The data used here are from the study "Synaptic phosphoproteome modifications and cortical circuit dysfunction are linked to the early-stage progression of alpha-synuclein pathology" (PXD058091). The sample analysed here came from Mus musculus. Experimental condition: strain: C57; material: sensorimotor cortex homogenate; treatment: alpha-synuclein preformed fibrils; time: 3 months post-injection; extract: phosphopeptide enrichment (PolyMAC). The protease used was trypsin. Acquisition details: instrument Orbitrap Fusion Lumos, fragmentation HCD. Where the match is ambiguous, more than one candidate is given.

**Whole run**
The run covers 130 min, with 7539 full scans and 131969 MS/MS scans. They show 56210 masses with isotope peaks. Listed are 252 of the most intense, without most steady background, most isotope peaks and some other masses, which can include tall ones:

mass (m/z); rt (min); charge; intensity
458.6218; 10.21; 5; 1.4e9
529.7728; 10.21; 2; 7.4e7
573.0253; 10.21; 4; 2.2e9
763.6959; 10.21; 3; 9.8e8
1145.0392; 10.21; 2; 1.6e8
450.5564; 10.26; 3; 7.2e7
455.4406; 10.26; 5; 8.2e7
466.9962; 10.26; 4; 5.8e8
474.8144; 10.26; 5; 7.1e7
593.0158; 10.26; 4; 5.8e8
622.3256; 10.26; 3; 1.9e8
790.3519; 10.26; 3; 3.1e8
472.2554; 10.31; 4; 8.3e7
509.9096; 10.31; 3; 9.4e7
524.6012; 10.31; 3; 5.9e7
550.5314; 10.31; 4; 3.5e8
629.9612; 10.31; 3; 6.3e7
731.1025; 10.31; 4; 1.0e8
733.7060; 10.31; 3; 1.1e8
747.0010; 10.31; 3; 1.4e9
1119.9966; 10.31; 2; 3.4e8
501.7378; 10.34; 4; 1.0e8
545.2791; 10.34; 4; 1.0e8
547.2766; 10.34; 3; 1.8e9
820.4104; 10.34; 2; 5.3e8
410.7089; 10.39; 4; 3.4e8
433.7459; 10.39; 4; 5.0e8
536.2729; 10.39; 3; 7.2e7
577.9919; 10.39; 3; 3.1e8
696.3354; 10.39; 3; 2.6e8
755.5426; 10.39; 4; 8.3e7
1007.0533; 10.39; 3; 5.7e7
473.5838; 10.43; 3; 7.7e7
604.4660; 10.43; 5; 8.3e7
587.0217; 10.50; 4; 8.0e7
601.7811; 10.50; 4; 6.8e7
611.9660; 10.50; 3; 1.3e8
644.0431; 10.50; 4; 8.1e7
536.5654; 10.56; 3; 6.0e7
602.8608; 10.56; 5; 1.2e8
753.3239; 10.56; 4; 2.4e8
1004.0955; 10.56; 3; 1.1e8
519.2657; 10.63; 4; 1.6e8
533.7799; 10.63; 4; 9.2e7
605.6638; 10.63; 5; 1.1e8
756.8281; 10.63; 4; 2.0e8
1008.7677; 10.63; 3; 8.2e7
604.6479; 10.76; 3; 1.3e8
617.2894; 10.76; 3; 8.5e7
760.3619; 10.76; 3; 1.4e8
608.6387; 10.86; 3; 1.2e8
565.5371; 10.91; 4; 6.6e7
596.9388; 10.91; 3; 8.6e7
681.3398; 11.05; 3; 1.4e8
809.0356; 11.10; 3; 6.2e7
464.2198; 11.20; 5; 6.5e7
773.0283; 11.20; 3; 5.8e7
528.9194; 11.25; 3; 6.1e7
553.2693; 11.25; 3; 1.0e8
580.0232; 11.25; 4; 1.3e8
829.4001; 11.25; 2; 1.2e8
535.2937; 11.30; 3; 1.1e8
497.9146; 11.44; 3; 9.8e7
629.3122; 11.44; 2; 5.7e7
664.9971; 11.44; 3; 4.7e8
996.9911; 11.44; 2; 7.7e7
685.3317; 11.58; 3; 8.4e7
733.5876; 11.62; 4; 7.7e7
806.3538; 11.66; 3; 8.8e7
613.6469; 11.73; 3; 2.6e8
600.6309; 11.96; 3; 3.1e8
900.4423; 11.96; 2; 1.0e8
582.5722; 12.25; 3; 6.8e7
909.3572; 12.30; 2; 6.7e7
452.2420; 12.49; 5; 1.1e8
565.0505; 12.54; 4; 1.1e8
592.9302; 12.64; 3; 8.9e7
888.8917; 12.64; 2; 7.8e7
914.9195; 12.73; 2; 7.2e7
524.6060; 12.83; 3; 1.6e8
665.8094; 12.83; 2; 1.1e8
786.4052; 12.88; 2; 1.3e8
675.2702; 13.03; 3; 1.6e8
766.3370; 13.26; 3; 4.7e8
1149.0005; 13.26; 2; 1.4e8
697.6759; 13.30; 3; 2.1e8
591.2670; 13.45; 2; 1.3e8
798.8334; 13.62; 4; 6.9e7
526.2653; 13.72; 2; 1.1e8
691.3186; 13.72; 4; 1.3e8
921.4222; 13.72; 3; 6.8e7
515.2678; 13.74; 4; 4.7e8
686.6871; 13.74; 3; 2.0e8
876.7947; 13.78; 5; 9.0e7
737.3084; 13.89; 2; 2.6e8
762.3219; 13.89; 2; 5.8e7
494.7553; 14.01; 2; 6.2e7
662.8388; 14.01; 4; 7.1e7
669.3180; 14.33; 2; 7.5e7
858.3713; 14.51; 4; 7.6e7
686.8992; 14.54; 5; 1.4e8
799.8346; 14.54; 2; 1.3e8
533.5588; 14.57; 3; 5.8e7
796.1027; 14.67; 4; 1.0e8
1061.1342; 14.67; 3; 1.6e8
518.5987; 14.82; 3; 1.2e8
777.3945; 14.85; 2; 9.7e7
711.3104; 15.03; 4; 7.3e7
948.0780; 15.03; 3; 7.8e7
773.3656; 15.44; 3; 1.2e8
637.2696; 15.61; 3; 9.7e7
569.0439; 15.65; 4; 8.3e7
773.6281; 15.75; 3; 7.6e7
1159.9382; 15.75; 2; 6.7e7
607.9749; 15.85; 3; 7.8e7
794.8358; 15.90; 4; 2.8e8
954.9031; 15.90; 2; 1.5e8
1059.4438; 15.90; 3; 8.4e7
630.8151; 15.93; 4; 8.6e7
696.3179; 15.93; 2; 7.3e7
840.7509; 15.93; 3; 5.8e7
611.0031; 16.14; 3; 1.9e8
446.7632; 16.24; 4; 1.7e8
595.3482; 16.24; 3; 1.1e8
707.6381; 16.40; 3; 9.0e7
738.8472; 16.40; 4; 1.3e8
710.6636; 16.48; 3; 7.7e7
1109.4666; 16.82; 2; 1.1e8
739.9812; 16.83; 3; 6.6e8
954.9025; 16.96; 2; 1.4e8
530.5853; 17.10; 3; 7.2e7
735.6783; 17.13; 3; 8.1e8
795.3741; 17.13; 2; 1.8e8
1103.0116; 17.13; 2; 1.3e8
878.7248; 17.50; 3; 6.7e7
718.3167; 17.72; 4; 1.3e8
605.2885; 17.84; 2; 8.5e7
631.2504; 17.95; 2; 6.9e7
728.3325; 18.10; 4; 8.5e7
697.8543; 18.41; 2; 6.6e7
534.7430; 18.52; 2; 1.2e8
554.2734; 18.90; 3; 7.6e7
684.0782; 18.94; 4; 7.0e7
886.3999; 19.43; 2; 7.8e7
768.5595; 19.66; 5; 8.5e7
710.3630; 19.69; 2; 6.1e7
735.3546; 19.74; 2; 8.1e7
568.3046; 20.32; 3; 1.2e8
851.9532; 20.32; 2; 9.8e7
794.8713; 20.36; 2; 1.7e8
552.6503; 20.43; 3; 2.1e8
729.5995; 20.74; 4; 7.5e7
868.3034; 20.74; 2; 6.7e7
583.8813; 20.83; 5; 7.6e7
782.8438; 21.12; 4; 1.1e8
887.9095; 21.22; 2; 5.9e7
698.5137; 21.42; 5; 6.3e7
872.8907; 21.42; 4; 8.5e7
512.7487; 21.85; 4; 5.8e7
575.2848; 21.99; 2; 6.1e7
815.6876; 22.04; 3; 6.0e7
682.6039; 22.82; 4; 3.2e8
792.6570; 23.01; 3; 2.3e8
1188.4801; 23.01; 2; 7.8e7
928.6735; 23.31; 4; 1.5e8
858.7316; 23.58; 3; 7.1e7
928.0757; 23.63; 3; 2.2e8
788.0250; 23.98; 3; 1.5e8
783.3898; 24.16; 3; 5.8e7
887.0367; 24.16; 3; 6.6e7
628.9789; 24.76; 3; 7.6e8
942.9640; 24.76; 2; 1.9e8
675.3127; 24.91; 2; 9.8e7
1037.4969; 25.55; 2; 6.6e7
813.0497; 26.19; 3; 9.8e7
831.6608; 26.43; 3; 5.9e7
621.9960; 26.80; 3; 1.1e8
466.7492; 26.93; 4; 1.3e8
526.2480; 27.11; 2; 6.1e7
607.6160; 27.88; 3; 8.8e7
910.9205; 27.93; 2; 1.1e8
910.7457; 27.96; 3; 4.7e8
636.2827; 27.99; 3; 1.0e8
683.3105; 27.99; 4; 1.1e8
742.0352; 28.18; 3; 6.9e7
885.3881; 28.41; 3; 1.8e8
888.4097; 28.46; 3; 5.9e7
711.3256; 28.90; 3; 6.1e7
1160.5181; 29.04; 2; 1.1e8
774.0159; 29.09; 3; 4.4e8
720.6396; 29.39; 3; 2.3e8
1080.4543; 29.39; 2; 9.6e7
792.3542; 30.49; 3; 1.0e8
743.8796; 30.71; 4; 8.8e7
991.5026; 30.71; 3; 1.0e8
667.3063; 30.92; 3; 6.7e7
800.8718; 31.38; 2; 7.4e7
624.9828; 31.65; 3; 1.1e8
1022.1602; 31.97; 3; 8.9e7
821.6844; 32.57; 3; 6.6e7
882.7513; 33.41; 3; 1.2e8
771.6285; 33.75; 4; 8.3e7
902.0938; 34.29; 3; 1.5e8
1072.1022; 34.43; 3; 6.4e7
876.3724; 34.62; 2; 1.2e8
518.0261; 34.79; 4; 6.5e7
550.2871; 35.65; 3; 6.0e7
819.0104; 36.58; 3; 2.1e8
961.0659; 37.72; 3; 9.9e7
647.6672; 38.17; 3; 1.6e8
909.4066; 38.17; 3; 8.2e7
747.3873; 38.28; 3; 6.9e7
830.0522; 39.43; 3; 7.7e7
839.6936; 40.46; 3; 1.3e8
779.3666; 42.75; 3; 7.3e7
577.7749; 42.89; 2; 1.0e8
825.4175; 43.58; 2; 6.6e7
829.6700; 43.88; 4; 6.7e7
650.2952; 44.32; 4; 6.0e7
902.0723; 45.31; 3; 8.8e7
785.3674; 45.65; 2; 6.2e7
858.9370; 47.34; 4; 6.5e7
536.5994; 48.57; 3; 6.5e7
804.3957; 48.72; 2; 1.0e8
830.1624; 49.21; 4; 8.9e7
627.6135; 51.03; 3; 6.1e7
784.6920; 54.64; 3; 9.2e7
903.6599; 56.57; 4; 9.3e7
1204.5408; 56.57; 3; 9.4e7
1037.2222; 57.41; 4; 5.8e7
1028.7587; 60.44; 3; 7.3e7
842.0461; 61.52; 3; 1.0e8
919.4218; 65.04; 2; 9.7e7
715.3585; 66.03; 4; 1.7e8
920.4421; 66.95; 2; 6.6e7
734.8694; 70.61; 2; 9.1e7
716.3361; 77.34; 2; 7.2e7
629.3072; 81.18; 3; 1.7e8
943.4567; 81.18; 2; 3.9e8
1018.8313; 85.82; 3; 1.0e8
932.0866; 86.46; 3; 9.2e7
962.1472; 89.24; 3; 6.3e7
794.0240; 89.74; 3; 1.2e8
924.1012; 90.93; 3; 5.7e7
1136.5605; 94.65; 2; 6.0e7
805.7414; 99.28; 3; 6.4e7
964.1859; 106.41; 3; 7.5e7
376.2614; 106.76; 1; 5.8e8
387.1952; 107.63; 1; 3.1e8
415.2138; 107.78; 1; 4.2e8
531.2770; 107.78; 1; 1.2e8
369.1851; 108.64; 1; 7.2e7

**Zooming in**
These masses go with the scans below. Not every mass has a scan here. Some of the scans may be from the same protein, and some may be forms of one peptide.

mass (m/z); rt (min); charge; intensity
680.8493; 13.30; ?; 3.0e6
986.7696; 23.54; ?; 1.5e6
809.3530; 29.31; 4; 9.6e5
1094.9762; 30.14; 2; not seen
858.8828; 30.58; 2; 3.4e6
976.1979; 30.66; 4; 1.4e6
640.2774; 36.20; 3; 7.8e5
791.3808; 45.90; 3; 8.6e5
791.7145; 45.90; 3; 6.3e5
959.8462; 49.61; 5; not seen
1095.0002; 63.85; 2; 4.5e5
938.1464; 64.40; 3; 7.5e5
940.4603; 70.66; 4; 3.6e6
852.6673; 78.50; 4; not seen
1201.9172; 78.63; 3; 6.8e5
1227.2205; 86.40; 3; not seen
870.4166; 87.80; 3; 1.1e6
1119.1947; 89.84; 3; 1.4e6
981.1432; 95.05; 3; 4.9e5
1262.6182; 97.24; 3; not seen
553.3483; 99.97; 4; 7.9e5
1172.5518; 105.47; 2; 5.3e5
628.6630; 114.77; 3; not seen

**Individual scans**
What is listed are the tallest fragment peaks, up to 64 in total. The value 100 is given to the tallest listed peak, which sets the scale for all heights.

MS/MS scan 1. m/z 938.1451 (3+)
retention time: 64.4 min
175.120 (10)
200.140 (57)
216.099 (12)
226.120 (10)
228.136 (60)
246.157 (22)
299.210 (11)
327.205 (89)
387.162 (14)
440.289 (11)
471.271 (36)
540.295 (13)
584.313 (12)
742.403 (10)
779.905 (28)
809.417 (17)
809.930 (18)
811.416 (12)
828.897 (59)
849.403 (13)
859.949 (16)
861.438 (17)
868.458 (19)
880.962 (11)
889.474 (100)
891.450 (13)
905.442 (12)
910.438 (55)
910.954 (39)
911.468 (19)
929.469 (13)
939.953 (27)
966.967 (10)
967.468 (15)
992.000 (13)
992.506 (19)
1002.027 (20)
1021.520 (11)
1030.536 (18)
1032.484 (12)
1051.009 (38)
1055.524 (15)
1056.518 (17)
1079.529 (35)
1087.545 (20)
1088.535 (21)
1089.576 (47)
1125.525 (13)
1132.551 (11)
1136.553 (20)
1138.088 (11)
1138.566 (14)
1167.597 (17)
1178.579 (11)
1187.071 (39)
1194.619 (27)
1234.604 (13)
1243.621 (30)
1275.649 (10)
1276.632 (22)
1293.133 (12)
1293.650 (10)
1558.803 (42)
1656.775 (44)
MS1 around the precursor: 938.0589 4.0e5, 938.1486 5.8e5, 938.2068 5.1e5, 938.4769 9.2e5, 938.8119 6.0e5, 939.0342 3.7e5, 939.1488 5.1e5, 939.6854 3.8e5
Call: NLVLTNGPALYPAATTSFSQKS[+79.9663]PQAR [85%]; alternatively NLVLTNGPALYPAATTS[+79.9663]FSQKSPQAR [5%]
From: Protein FAM163B (Fam163b, Q8BUM6)
Fragment matches for the first candidate: y_1 175.120, a_2 200.140, internal TN 216.099, internal PQ 226.120, b_2 228.136, y_2 246.157, a_3 299.210, b_3 327.205, b_4 440.289, y_4 471.271, y_5-H3PO4 540.295, y_15-H3PO4²⁺ 779.905, y_15²⁺ 828.897, y_16-H3PO4²⁺ 861.438, y_16²⁺ 910.438, y_17²⁺ 966.967, y_17²⁺ M+1 967.468, y_19-H3PO4²⁺ 1002.027, y_9-H3PO4 1030.536, y_19²⁺ 1051.009, y_20²⁺ 1079.529, y_21-H3PO4²⁺ 1087.545, y_21²⁺ 1136.553, y_22-H3PO4²⁺ 1138.088, y_22²⁺ 1187.071, y_23-H3PO4²⁺ 1194.619, y_23-H2O²⁺ 1234.604, y_23²⁺ 1243.621, y_24²⁺ 1293.133, y_15-H3PO4 1558.803, y_15 1656.775

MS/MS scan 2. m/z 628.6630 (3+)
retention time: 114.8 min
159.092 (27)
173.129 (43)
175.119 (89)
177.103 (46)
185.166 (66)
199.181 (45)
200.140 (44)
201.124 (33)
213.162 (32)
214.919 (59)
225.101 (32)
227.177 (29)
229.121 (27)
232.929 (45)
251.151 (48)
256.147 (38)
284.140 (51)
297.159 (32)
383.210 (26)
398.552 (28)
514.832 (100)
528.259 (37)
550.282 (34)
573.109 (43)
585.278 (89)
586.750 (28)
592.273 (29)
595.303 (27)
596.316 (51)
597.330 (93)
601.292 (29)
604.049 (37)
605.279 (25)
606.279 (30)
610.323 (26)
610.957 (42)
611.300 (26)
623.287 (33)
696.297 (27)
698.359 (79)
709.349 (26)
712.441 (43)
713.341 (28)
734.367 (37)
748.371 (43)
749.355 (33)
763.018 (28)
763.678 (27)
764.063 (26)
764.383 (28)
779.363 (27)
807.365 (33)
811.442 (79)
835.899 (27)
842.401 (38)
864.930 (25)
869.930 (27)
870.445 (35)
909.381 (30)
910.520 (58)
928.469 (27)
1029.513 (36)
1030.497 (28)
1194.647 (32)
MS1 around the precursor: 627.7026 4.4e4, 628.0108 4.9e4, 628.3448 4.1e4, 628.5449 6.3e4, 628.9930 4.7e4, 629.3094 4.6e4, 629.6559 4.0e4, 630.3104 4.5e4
Call: not identified

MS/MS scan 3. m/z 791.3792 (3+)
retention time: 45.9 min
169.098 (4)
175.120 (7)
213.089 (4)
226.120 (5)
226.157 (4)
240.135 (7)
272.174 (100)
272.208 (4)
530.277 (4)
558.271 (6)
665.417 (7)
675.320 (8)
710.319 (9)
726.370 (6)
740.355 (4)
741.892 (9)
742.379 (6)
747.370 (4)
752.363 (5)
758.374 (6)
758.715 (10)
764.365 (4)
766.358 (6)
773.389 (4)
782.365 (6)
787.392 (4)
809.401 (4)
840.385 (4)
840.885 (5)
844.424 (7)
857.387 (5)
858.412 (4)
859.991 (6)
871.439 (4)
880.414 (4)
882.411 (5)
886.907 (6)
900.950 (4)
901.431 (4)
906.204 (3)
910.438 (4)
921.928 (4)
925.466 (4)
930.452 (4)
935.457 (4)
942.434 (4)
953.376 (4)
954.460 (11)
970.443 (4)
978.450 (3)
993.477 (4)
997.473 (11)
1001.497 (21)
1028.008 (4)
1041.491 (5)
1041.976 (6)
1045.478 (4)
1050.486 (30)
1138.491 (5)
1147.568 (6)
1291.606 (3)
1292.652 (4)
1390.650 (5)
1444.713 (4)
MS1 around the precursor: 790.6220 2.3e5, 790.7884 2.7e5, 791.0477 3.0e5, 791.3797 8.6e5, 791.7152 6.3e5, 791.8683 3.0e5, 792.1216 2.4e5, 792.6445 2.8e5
Call: GSIYHS[+79.9663]VEGPLAVHGEGITDPR via the M+1 peak [85%]
From: Bridge-like lipid transfer protein family member 1 (Bltp1, A2AAE1)
Fragment matches: y_1 175.120, internal DP 213.089, b_3-H2O 240.135, y_2 272.174, a_5 530.277, b_5 558.271, b_7-H3PO4 726.370, parent-H3PO4³⁺ 758.374, parent-H3PO4³⁺ M+1 758.715, b_14²⁺ 764.365, y_7 787.392, y_8 844.424, b_16²⁺ 857.387, b_18²⁺ 942.434, b_8 953.376, b_20-H3PO4²⁺ 1001.497, b_20-H2O²⁺ 1041.491, b_20²⁺ 1050.486, b_12 1291.606, b_13-H3PO4 1292.652, b_13 1390.650

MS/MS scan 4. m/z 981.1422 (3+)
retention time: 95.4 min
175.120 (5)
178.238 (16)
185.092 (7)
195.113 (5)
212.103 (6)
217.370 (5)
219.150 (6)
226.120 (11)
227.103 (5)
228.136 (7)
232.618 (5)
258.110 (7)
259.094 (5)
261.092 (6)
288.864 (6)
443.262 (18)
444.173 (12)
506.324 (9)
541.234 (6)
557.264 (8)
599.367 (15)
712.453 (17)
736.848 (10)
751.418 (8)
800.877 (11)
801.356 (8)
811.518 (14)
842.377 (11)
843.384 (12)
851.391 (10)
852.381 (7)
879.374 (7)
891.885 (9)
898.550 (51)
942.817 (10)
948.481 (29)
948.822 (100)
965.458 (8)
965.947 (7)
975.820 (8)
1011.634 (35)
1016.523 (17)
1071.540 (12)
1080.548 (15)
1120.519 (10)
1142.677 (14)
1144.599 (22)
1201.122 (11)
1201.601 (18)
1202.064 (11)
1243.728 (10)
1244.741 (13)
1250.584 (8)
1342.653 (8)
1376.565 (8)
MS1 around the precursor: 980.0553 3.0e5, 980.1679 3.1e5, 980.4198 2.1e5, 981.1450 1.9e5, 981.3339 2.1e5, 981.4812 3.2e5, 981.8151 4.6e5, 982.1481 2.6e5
Call: ADEQLKQS[+79.9663]LSEMEETMLSVLRPAQK [50%]; alternatively ADEQLKQSLS[+79.9663]EMEETMLSVLRPAQK [40%]
From: Bridge-like lipid transfer protein family member 1 (Bltp1, A2AAE1)
Fragment matches for the first candidate: y_4 443.262, b_4 444.173, y_9²⁺ 506.324, b_5 557.264, y_5 599.367, y_6 712.453, y_13²⁺ 751.418, b_14-H3PO4²⁺ 800.877, y_7 811.518, b_15-H3PO4²⁺ 851.391, y_8 898.550, parent-H3PO4³⁺ 948.481, y_9 1011.634, y_19-NH3²⁺ 1120.519, y_10 1142.677, y_11 1243.728, y_11 M+1 1244.741, b_12-H3PO4 1342.653

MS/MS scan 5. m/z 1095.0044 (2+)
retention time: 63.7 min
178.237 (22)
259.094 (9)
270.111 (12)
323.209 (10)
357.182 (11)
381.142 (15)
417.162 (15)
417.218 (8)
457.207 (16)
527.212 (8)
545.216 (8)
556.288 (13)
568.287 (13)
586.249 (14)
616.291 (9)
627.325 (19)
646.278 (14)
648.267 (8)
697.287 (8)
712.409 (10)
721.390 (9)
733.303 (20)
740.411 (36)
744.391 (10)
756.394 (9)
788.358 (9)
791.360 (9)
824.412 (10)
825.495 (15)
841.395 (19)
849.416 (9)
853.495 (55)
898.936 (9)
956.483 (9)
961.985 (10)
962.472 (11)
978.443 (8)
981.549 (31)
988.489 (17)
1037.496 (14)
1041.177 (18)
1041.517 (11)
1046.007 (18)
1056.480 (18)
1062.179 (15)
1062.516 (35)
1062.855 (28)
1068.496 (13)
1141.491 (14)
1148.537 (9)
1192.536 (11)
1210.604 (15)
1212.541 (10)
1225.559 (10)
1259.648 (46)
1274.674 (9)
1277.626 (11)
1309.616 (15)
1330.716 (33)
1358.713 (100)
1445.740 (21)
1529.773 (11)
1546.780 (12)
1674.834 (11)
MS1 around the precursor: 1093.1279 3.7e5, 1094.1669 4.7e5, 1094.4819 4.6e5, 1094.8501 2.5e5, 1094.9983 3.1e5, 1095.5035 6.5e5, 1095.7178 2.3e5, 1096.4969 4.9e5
Call: RAEAQALLQDYVSTQS[+79.9663]AEE [99%]
From: Alanyl-tRNA editing protein Aarsd1 (Aarsd1, Q3THG9)
Fragment matches: y_2-H2O 259.094, b_3 357.182, y_4-H3PO4 417.162, y_5-H3PO4 545.216, b_5 556.288, b_6 627.325, y_6-H3PO4 646.278, a_7 712.409, y_7-H3PO4 733.303, b_7 740.411, a_8 825.495, b_8 853.495, b_9 981.549, parent-H3PO4²⁺ 1046.007, b_11 1259.648, a_12 1330.716, b_12 1358.713, b_13 1445.740, b_14-NH3 1529.773, b_14 1546.780, b_15 1674.834

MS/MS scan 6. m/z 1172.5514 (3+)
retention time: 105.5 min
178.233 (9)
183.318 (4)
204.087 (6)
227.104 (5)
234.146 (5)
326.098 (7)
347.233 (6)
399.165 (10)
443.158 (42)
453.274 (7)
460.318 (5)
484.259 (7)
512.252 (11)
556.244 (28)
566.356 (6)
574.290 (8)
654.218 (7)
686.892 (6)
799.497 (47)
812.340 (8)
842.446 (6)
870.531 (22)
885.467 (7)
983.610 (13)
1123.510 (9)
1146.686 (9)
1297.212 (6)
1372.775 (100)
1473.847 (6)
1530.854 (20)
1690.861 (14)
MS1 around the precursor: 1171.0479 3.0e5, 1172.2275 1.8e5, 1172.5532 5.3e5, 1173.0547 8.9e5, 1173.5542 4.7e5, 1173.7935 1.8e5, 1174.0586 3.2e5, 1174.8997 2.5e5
Call: no confident match

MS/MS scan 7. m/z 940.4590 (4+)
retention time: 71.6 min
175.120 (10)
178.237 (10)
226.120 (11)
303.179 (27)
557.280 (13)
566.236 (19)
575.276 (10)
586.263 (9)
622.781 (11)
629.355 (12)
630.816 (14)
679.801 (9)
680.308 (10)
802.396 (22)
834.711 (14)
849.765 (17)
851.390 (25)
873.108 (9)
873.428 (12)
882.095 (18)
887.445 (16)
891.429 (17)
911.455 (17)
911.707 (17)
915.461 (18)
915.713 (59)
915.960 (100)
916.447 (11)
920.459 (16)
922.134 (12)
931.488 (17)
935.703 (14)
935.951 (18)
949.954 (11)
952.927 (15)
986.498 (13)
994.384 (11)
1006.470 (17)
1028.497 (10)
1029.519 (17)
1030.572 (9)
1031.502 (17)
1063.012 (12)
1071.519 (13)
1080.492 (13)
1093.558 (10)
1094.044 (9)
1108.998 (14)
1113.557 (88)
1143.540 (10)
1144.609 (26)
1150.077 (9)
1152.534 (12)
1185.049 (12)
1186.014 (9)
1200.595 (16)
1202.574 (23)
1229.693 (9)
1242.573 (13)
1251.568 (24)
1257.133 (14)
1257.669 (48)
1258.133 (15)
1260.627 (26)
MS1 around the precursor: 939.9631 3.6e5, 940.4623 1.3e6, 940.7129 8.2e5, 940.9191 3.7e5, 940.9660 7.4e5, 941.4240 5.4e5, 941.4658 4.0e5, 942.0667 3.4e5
Call: RLFLGDQTVNLPTSGPGTPDSIEGVSQHLS[+79.9663]PESSR [65%]; alternatively RLFLGDQTVNLPTSGPGTPDSIEGVS[+79.9663]QHLSPESSR [10%]; alternatively RLFLGDQTVNLPTSGPGTPDS[+79.9663]IEGVSQHLSPESSR [5%]
From: Bridge-like lipid transfer protein family member 1 (Bltp1, A2AAE1), if the peptide is right
Fragment matches for the first candidate: y_1 175.120, y_5 575.276, b_11²⁺ 629.355, y_24³⁺ 834.711, parent-H3PO4⁴⁺ 915.960, parent-H2O⁴⁺ 935.951, y_17²⁺ 952.927, b_9 1030.572, y_20-H3PO4²⁺ 1031.502, y_20²⁺ 1080.492, y_21²⁺ 1108.998, b_10 1144.609, y_24-H3PO4²⁺ 1202.574, y_24-H2O²⁺ 1242.573, y_24²⁺ 1251.568

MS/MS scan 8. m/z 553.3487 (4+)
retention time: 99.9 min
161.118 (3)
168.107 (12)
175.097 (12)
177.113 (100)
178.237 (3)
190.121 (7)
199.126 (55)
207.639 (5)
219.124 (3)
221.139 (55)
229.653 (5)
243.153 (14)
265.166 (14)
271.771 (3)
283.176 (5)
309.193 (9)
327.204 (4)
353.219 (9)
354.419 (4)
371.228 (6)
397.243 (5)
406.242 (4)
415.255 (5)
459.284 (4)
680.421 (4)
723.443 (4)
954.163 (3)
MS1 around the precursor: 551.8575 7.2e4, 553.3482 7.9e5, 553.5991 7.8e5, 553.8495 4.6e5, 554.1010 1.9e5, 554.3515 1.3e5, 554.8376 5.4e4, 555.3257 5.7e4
Call: unidentified

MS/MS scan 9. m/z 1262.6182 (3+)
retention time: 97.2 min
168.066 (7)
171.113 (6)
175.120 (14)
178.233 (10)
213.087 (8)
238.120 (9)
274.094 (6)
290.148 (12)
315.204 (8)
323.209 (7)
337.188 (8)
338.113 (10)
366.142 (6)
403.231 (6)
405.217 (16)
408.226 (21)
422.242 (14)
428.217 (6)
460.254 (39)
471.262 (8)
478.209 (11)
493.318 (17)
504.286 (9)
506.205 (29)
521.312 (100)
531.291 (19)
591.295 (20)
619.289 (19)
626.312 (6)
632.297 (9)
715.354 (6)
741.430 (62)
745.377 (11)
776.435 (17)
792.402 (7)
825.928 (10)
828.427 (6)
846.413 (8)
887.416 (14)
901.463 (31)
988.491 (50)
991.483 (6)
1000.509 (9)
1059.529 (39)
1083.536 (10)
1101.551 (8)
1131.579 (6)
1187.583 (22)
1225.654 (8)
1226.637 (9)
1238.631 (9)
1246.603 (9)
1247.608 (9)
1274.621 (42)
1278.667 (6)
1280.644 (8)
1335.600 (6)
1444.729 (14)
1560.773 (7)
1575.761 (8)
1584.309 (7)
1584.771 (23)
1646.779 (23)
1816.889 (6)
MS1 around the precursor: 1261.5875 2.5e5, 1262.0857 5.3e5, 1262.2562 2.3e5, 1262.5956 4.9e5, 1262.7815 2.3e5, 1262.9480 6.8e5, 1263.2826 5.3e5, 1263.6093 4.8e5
Call: AVS[+79.9663]PAIPSAPLYEEITYSGISDGLSQASC[+57.0215]PLAGLDR [99%]
From: E3 ubiquitin-protein ligase MGRN1 (Mgrn1, Q9D074)
Fragment matches: b_2 171.113, y_1 175.120, y_2 290.148, b_4-H3PO4 337.188, b_3 338.113, y_3 403.231, b_5-H3PO4 408.226, y_4 460.254, a_5 478.209, b_5 506.205, b_6-H3PO4 521.312, y_5 531.291, a_6 591.295, b_6 619.289, internal PLYEE 632.297, y_7 741.430, internal PLYEEI 745.377, b_9-H3PO4 776.435, y_8 901.463, y_9 988.491, y_10 1059.529, y_11 1187.583, b_12 1247.608, y_12 1274.621, b_13-H3PO4 1278.667, y_14 1444.729, y_30-NH3²⁺ 1575.761, y_16 1646.779, y_18 1816.889

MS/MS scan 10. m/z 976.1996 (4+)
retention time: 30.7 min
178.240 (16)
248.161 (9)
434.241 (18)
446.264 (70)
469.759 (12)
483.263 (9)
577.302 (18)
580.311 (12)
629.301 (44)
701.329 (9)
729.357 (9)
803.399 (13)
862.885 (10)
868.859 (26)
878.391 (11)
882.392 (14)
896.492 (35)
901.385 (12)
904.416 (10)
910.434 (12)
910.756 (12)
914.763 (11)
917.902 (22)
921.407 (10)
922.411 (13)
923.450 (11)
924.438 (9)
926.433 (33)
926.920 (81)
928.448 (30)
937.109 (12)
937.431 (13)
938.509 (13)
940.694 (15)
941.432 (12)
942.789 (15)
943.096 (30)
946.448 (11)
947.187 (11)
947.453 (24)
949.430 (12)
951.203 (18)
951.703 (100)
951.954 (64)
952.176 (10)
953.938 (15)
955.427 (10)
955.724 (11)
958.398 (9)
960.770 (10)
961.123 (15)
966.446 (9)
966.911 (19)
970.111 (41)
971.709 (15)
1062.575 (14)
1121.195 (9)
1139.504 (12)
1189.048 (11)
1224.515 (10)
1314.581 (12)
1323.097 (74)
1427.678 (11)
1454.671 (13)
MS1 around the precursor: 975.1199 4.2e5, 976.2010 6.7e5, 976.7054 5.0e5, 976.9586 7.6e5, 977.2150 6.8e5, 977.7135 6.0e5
Call: TVRPEVNAAASSDEVC[+57.0215]DGDREKEEPPS[+79.9663]PVETTPPR [55%]
From: Lysine-specific demethylase PHF2 (Phf2, Q9WTU0), if the peptide is right
Fragment matches: b_8²⁺ 434.241, b_9²⁺ 469.759, y_9-H3PO4²⁺ 483.263, y_11-H3PO4²⁺ 580.311, y_11²⁺ 629.301, y_15-NH3²⁺ 878.391, b_24³⁺ 882.392, y_8 896.492, b_18-NH3²⁺ 921.407, b_9 938.509, parent-H3PO4⁴⁺ 951.703, parent-H3PO4⁴⁺ M+1 951.954, y_10-H3PO4 1062.575, b_24-NH3²⁺ 1314.581, b_24²⁺ 1323.097, b_14 1427.678, b_27-H3PO4²⁺ 1454.671

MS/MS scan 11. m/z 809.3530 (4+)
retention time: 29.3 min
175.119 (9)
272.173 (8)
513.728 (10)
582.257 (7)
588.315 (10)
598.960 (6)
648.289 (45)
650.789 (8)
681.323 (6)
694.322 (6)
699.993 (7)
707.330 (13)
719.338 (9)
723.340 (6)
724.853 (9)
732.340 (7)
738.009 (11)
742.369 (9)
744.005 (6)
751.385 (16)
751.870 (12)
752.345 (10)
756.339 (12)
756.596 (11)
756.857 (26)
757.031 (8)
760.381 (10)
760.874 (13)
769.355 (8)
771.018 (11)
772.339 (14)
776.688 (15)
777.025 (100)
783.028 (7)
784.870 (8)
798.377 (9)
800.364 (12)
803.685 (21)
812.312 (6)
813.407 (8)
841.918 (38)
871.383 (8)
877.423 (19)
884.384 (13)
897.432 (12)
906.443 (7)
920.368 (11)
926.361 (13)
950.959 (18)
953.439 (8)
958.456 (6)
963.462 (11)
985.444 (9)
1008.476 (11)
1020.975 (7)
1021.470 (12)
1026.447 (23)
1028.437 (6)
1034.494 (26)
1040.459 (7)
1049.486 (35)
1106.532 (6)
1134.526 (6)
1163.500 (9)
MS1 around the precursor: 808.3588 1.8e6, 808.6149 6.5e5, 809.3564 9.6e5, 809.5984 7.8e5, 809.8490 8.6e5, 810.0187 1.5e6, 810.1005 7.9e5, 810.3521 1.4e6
Call: GGS[+79.9663]PTGDGEEGLGDDQGLVIHHPAEEQC[+57.0215]HR [75%]; alternatively GGSPT[+79.9663]GDGEEGLGDDQGLVIHHPAEEQC[+57.0215]HR [15%]
From: Expressed sequence AI854703 (AI854703, Q8BIN3)
Fragment matches for the first candidate: y_1 175.119, y_8²⁺ 513.728, y_9²⁺ 582.257, y_10²⁺ 650.789, y_18³⁺ 699.993, y_11²⁺ 707.330, y_12²⁺ 756.857, y_13²⁺ 813.407, y_14²⁺ 841.918, y_15-NH3²⁺ 897.432, b_11-H3PO4 926.361, y_16²⁺ 963.462, y_17²⁺ 1020.975, y_17²⁺ M+1 1021.470, y_8 1026.447, y_18²⁺ 1049.486, y_9 1163.500

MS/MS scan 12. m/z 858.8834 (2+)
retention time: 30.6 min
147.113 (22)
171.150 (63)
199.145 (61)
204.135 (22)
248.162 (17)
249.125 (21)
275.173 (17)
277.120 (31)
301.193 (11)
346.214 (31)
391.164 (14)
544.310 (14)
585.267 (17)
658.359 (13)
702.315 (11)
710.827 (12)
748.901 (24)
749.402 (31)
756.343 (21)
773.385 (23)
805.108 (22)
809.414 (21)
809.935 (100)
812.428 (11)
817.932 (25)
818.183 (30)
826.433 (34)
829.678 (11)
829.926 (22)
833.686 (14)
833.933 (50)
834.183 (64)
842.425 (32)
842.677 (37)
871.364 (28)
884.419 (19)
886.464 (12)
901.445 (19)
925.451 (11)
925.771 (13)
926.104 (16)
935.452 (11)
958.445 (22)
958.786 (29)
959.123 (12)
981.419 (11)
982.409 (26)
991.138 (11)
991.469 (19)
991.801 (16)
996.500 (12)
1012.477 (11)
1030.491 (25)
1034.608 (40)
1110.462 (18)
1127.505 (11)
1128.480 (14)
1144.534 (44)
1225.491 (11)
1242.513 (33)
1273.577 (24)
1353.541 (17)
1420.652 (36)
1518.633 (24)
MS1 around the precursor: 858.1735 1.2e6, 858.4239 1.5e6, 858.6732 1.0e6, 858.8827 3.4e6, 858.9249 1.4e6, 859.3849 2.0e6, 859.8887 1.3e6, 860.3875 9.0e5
Call: VVFENEQDNNS[+79.9663]LTK [95%]; alternatively VVFENEQDNNSLT[+79.9663]K [5%]
From: Bridge-like lipid transfer protein family member 1 (Bltp1, A2AAE1)
Fragment matches for the first candidate: y_1 147.113, a_2 171.150, b_2 199.145, y_2 248.162, b_3 346.214, internal FEN 391.164, y_5-H3PO4 544.310, y_6-H3PO4 658.359, y_12-H3PO4²⁺ 710.827, y_6 756.343, y_7-H3PO4 773.385, y_7 871.364, y_8-H3PO4 901.445, y_8-H2O 981.419, y_8-NH3 982.409, y_9-H3PO4 1030.491, y_9-H2O 1110.462, y_9 1128.480, y_10-H3PO4 1144.534, y_10-NH3 1225.491, y_10 1242.513, y_11-H3PO4 1273.577, y_11-H2O 1353.541, y_12-H3PO4 1420.652, y_12 1518.633

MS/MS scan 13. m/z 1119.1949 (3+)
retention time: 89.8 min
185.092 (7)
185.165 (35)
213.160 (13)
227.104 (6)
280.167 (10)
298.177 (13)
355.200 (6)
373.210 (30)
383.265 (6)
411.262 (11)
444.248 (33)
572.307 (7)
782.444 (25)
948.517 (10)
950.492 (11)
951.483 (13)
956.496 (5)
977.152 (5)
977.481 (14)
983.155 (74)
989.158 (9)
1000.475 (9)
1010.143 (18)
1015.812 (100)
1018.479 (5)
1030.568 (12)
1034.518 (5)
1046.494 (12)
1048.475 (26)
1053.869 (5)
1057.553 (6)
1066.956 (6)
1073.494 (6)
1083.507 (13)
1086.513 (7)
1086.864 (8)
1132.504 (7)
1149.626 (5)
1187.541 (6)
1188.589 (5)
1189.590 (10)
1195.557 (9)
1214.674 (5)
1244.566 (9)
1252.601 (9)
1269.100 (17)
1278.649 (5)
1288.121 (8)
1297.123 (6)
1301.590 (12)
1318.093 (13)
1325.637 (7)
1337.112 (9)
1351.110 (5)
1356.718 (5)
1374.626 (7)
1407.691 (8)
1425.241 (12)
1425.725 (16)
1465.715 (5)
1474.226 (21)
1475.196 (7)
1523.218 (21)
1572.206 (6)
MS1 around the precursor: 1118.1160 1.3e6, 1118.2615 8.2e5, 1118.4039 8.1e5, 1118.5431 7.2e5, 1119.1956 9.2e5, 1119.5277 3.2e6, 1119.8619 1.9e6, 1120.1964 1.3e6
Call: IVPSLLFNLQHVEEAES[+79.9663]RS[+79.9663]PS[+79.9663]PLQAPEK [80%]
From: Protein EFR3 homolog B (Efr3b, Q6ZQ18), if the peptide is right
Fragment matches: a_2 185.165, b_2 213.160, internal PSL-H2O 280.167, internal PSL 298.177, y_3-H2O 355.200, y_3 373.210, internal PSLL 411.262, y_4 444.248, y_5 572.307, y_7 782.444, y_9-H3PO4 948.517, y_9 1046.494, y_26³⁺ 1048.475, y_18-H3PO4²⁺ 1066.956, y_20-H3PO4²⁺ 1187.541, b_20-NH3²⁺ 1195.557, y_22-H3PO4²⁺ 1318.093, y_23-H3PO4²⁺ 1374.626, y_26-H3PO4²⁺ 1523.218, y_26²⁺ 1572.206

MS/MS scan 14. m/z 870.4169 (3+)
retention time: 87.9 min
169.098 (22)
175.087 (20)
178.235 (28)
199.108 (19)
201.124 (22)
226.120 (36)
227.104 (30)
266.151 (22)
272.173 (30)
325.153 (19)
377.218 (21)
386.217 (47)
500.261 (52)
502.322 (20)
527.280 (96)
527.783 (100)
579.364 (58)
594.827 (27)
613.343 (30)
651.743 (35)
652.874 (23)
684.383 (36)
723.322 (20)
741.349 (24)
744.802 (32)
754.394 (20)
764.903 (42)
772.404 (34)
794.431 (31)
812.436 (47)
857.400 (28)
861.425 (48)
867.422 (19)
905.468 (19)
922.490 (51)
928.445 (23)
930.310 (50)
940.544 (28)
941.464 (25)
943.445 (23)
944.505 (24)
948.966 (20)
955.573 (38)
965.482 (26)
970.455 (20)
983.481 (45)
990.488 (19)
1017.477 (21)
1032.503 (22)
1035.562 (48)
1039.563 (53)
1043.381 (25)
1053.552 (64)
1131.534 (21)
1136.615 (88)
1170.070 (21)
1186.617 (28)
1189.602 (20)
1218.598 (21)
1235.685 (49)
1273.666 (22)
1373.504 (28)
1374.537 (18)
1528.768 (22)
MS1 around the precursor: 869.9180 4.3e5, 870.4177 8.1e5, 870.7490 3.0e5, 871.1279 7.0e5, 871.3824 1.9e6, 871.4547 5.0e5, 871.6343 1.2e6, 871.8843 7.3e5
Call: SIS[+79.9663]QEDVELPSASFGGLQALNPNR [75%]; alternatively S[+79.9663]ISQEDVELPSASFGGLQALNPNR [15%]
From: Protein FAM163B (Fam163b, Q8BUM6)
Fragment matches for the first candidate: b_2 201.124, y_3 386.217, y_4 500.261, y_5 613.343, y_6 684.383, b_7-H3PO4 741.349, y_15²⁺ 764.903, y_7 812.436, b_9-H3PO4 983.481, y_10 1039.563, y_11 1186.617, y_12 1273.666, y_15 1528.768

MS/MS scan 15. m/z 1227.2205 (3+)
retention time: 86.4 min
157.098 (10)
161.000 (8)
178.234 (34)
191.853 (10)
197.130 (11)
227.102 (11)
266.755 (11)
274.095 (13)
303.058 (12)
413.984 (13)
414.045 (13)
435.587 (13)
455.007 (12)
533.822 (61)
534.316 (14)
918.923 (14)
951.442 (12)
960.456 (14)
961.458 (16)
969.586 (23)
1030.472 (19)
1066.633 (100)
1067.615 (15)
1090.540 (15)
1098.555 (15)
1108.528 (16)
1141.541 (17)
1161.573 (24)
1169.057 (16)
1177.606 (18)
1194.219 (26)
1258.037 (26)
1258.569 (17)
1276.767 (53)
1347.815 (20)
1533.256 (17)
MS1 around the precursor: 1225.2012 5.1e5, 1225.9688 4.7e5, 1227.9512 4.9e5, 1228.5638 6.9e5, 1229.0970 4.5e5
Call: S[+79.9663]PSFPIHEEDEEKLSEDS[+79.9663]DAPLPPSGVELVLR via the M+1 peak [20%]; alternatively S[+79.9663]PSFPIHEEDEEKLS[+79.9663]EDSDAPLPPSGVELVLR via the M+1 peak [15%]; alternatively S[+79.9663]PS[+79.9663]FPIHEEDEEKLSEDSDAPLPPSGVELVLR via the M+1 peak [10%]
From: E3 ubiquitin-protein ligase MGRN1 (Mgrn1, Q9D074), if the peptide is right
Fragment matches for the first candidate: internal GV 157.098, y_10²⁺ 533.822, b_16-H3PO4²⁺ 918.923, y_9 969.586, y_10 1066.633, parent-H3PO4³⁺ 1194.219, b_22-H3PO4²⁺ 1258.037, y_12 1276.767, y_13 1347.815, y_27-H2O²⁺ 1533.256

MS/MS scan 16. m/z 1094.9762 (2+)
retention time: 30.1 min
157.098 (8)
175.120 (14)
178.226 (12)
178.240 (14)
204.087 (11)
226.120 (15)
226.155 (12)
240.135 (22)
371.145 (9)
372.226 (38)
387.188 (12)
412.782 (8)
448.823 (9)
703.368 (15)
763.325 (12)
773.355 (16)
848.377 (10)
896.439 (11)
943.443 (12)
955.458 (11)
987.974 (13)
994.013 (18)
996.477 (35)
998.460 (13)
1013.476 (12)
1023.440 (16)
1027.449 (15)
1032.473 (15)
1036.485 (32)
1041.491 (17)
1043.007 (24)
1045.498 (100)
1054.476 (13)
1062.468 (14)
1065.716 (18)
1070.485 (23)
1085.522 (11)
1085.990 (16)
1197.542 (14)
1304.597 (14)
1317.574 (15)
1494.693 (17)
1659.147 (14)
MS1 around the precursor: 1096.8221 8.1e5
Call: unknown

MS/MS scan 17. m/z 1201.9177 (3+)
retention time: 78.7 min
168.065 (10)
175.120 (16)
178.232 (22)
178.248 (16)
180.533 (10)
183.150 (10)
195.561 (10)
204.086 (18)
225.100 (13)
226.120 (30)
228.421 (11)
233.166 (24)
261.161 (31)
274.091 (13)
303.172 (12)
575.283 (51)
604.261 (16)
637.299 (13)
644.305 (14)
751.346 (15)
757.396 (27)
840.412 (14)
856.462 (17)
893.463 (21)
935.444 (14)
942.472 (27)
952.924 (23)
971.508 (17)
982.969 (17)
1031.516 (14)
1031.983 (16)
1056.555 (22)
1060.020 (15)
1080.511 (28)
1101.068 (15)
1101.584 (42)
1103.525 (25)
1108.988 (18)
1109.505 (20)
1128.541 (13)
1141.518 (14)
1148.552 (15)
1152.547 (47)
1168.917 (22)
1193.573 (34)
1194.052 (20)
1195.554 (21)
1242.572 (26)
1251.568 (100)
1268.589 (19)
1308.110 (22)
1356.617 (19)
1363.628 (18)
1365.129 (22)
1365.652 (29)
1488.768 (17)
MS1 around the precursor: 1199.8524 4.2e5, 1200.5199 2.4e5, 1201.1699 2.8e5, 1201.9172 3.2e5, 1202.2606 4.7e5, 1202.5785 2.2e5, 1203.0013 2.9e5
Call: LFLGDQTVNLPTSGPGTPDSIEGVSQHLS[+79.9663]PESSR via the M+1 peak [90%]
From: Bridge-like lipid transfer protein family member 1 (Bltp1, A2AAE1)
Fragment matches: y_1 175.120, a_2 233.166, b_2 261.161, y_5 575.283, y_10²⁺ 604.261, y_6-H3PO4 644.305, b_7-H2O 757.396, b_8-H2O 856.462, y_17²⁺ 952.924, y_19-H3PO4²⁺ 982.969, y_21-H3PO4²⁺ 1060.020, b_10 1101.584, y_22-H3PO4²⁺ 1103.525, y_21²⁺ 1108.988, parent-H3PO4³⁺ 1168.917, y_23-H2O²⁺ 1194.052, y_24-H2O²⁺ 1242.572, y_24²⁺ 1251.568, y_25²⁺ 1308.110, y_26-NH3²⁺ 1356.617, y_26²⁺ 1365.129

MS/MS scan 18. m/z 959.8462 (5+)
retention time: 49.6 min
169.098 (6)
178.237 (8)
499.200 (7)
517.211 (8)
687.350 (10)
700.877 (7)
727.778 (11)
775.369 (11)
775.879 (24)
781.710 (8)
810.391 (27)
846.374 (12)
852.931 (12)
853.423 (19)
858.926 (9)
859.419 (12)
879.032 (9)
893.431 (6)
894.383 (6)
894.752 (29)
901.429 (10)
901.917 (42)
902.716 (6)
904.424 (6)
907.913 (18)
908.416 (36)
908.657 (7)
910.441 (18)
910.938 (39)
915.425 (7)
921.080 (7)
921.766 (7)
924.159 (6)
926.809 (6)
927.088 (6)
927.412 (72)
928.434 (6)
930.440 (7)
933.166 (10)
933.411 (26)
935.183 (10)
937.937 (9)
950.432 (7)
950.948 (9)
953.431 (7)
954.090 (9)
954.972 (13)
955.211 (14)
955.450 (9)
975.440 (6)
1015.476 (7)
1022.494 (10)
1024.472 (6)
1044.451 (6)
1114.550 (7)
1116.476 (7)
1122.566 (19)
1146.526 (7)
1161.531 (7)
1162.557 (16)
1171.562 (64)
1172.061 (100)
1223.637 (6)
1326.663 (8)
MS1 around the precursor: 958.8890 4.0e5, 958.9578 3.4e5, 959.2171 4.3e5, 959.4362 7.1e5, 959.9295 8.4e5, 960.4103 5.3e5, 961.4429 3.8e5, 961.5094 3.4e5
Call: no peptide assigned

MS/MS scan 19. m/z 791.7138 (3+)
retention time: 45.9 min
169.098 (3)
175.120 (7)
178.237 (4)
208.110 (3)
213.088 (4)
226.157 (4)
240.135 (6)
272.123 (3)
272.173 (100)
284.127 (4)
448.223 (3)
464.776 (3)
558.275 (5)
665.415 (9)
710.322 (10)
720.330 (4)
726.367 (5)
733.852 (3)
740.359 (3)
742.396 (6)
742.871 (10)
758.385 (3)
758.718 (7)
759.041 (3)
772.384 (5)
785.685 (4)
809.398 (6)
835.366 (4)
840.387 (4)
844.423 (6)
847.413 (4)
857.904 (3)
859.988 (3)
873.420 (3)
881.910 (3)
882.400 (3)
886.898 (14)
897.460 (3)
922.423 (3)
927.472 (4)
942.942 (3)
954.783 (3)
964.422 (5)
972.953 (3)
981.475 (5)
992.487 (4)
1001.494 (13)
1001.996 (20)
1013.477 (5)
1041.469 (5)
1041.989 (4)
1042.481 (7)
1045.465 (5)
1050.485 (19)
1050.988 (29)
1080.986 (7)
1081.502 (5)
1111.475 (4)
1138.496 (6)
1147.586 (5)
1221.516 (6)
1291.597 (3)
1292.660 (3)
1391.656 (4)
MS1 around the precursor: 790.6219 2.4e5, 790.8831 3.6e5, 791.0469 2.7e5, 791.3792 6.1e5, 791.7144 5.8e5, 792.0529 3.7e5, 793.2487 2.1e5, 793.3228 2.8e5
Call: GSIYHS[+79.9663]VEGPLAVHGEGITDPR via the M+2 peak [80%]
From: Bridge-like lipid transfer protein family member 1 (Bltp1, A2AAE1), if the peptide is right
Fragment matches: y_1 175.120, b_3-H2O 240.135, y_2 272.173, internal EGP 284.127, b_5 558.275, b_7-H3PO4 726.367, parent-H3PO4³⁺ 758.385, parent-H3PO4³⁺ M+1 758.718, y_8 844.423, y_9 981.475, b_20-H3PO4²⁺ 1001.494, b_20-H3PO4²⁺ M+1 1001.996, b_20-H2O²⁺ 1041.469, b_20²⁺ 1050.485, b_20²⁺ M+1 1050.988, b_12 1291.597, b_13-H3PO4 1292.660

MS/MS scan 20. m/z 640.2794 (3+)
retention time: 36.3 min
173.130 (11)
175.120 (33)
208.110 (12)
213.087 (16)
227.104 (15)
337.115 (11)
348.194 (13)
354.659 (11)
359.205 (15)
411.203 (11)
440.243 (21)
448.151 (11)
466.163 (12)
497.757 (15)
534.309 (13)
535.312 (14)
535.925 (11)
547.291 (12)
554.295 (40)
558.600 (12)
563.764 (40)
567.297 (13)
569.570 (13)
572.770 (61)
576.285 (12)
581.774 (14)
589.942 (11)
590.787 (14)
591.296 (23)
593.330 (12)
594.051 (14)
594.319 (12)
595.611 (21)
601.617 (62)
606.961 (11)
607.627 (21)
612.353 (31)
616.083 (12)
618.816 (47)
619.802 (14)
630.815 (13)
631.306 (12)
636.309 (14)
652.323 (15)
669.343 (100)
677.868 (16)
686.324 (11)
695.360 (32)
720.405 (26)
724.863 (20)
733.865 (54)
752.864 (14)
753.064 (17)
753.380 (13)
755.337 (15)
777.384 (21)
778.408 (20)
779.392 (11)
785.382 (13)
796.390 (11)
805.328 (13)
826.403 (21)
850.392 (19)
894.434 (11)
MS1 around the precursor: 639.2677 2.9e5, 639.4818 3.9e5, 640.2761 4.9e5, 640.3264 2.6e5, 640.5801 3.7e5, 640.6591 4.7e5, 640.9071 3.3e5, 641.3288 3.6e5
Call: [-17.0265]-QS[+79.9663]SSETELRWPDHQR [65%]; alternatively [-17.0265]-QSS[+79.9663]SETELRWPDHQR [25%]
From: cAMP-regulated phosphoprotein 21 (Arpp21, Q9DCB4)
Fragment matches for the first candidate: y_1 175.120, y_3 440.243, y_7²⁺ 497.757, y_8²⁺ 554.295, parent-H3PO4³⁺ 607.627, y_9²⁺ 618.816, y_5 652.323, y_10²⁺ 669.343, y_11-H2O²⁺ 724.863, y_11²⁺ 733.865, y_12²⁺ 777.384

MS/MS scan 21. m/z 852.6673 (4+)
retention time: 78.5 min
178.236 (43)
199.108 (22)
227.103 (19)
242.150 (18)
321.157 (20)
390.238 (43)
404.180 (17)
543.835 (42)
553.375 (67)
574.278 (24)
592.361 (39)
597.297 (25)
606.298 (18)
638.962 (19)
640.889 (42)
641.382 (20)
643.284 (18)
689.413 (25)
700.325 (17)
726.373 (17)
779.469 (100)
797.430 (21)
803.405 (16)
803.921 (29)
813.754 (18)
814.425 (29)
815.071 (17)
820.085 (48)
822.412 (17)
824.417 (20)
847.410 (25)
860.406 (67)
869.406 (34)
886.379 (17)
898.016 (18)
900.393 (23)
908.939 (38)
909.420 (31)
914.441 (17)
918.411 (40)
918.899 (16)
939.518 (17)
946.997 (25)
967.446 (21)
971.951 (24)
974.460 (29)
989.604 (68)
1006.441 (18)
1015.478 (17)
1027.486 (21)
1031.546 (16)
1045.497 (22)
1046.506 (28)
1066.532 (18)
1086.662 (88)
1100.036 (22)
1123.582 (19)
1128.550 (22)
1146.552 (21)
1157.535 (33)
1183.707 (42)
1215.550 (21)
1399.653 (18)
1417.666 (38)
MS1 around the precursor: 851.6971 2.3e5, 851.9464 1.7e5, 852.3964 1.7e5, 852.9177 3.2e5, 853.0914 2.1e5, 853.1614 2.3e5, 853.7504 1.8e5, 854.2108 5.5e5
Call: YSVHSIDTAATSTT[+79.9663]PPGS[+79.9663]PPPPPPLPEPPVLK [40%]; alternatively YSVHSIDTAATS[+79.9663]TTPPGS[+79.9663]PPPPPPLPEPPVLK [30%]; alternatively YSVHSIDTAATST[+79.9663]TPPGS[+79.9663]PPPPPPLPEPPVLK [10%]
From: Death-inducer obliterator 1 (Dido1, Q8C9B9)
Fragment matches for the first candidate: internal PE-CO 199.108, internal PE 227.103, y_7²⁺ 390.238, y_10²⁺ 543.835, y_5 553.375, y_11²⁺ 592.361, y_12²⁺ 640.889, y_13²⁺ 689.413, y_7 779.469, y_18-H3PO4²⁺ 898.016, b_18-H3PO4²⁺ 918.411, y_18²⁺ 946.997, b_9 974.460, y_9 989.604, b_10-H2O 1027.486, b_10 1045.497, b_10 M+1 1046.506, y_10 1086.662, b_11-H2O 1128.550, b_11 1146.552, y_11 1183.707, b_12-H2O 1215.550, y_27²⁺ 1417.666

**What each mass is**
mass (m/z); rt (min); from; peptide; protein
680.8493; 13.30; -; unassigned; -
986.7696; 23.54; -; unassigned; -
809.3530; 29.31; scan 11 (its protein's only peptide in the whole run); GGS[+79.9663]PTGDGEEGLGDDQGLVIHHPAEEQC[+57.0215]HR (site uncertain); Expressed sequence AI854703 (Q8BIN3) (rests on one peptide)
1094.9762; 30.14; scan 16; unassigned; -
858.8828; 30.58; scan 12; VVFENEQDNNS[+79.9663]LTK (site uncertain); Bltp1
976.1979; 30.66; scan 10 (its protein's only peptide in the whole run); TVRPEVNAAASSDEVC[+57.0215]DGDREKEEPPS[+79.9663]PVETTPPR (uncertain); Phf2, if the peptide is right (rests on one peptide)
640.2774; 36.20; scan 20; [-17.0265]-QS[+79.9663]SSETELRWPDHQR (site uncertain); Arpp21
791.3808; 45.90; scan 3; GSIYHS[+79.9663]VEGPLAVHGEGITDPR via the M+1 peak; Bltp1
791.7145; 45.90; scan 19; GSIYHS[+79.9663]VEGPLAVHGEGITDPR via the M+2 peak (uncertain); Bltp1, if the peptide is right
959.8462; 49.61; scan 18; unassigned; -
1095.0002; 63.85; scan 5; RAEAQALLQDYVSTQS[+79.9663]AEE; Aarsd1
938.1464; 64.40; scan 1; NLVLTNGPALYPAATTSFSQKS[+79.9663]PQAR (site uncertain); Fam163b
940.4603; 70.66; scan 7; RLFLGDQTVNLPTSGPGTPDSIEGVSQHLS[+79.9663]PESSR (uncertain); Bltp1, if the peptide is right
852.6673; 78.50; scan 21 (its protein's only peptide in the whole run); YSVHSIDTAATSTT[+79.9663]PPGS[+79.9663]PPPPPPLPEPPVLK (site uncertain); Dido1 (rests on one peptide)
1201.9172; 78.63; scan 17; LFLGDQTVNLPTSGPGTPDSIEGVSQHLS[+79.9663]PESSR via the M+1 peak; Bltp1
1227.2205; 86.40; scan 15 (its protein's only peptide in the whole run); S[+79.9663]PSFPIHEEDEEKLSEDS[+79.9663]DAPLPPSGVELVLR via the M+1 peak (only a guess); Mgrn1, if the peptide is right (rests on one peptide)
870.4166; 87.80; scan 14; SIS[+79.9663]QEDVELPSASFGGLQALNPNR (site uncertain); Fam163b
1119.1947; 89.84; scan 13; IVPSLLFNLQHVEEAES[+79.9663]RS[+79.9663]PS[+79.9663]PLQAPEK (uncertain); Efr3b, if the peptide is right
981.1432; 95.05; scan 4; ADEQLKQS[+79.9663]LSEMEETMLSVLRPAQK (site uncertain); Bltp1
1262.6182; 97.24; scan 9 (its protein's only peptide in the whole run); AVS[+79.9663]PAIPSAPLYEEITYSGISDGLSQASC[+57.0215]PLAGLDR; Mgrn1 (rests on one peptide)
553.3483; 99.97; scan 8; unassigned; -
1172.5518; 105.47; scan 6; unassigned; -
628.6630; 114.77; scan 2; unassigned; -

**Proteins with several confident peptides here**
- Scans 1 and 14: 2 peptides of Protein FAM163B (Fam163b, Q8BUM6). These scans cover residues 63-88 and 126-149 of its 167 residues.
- Scans 3, 4, 12 and 17: 4 peptides of Bridge-like lipid transfer protein family member 1 (Bltp1, A2AAE1). These scans cover residues 672-696, 1431-1452, 2745-2758 and 4280-4313 of its 5005 residues. Scans 7 and 19 may belong here too.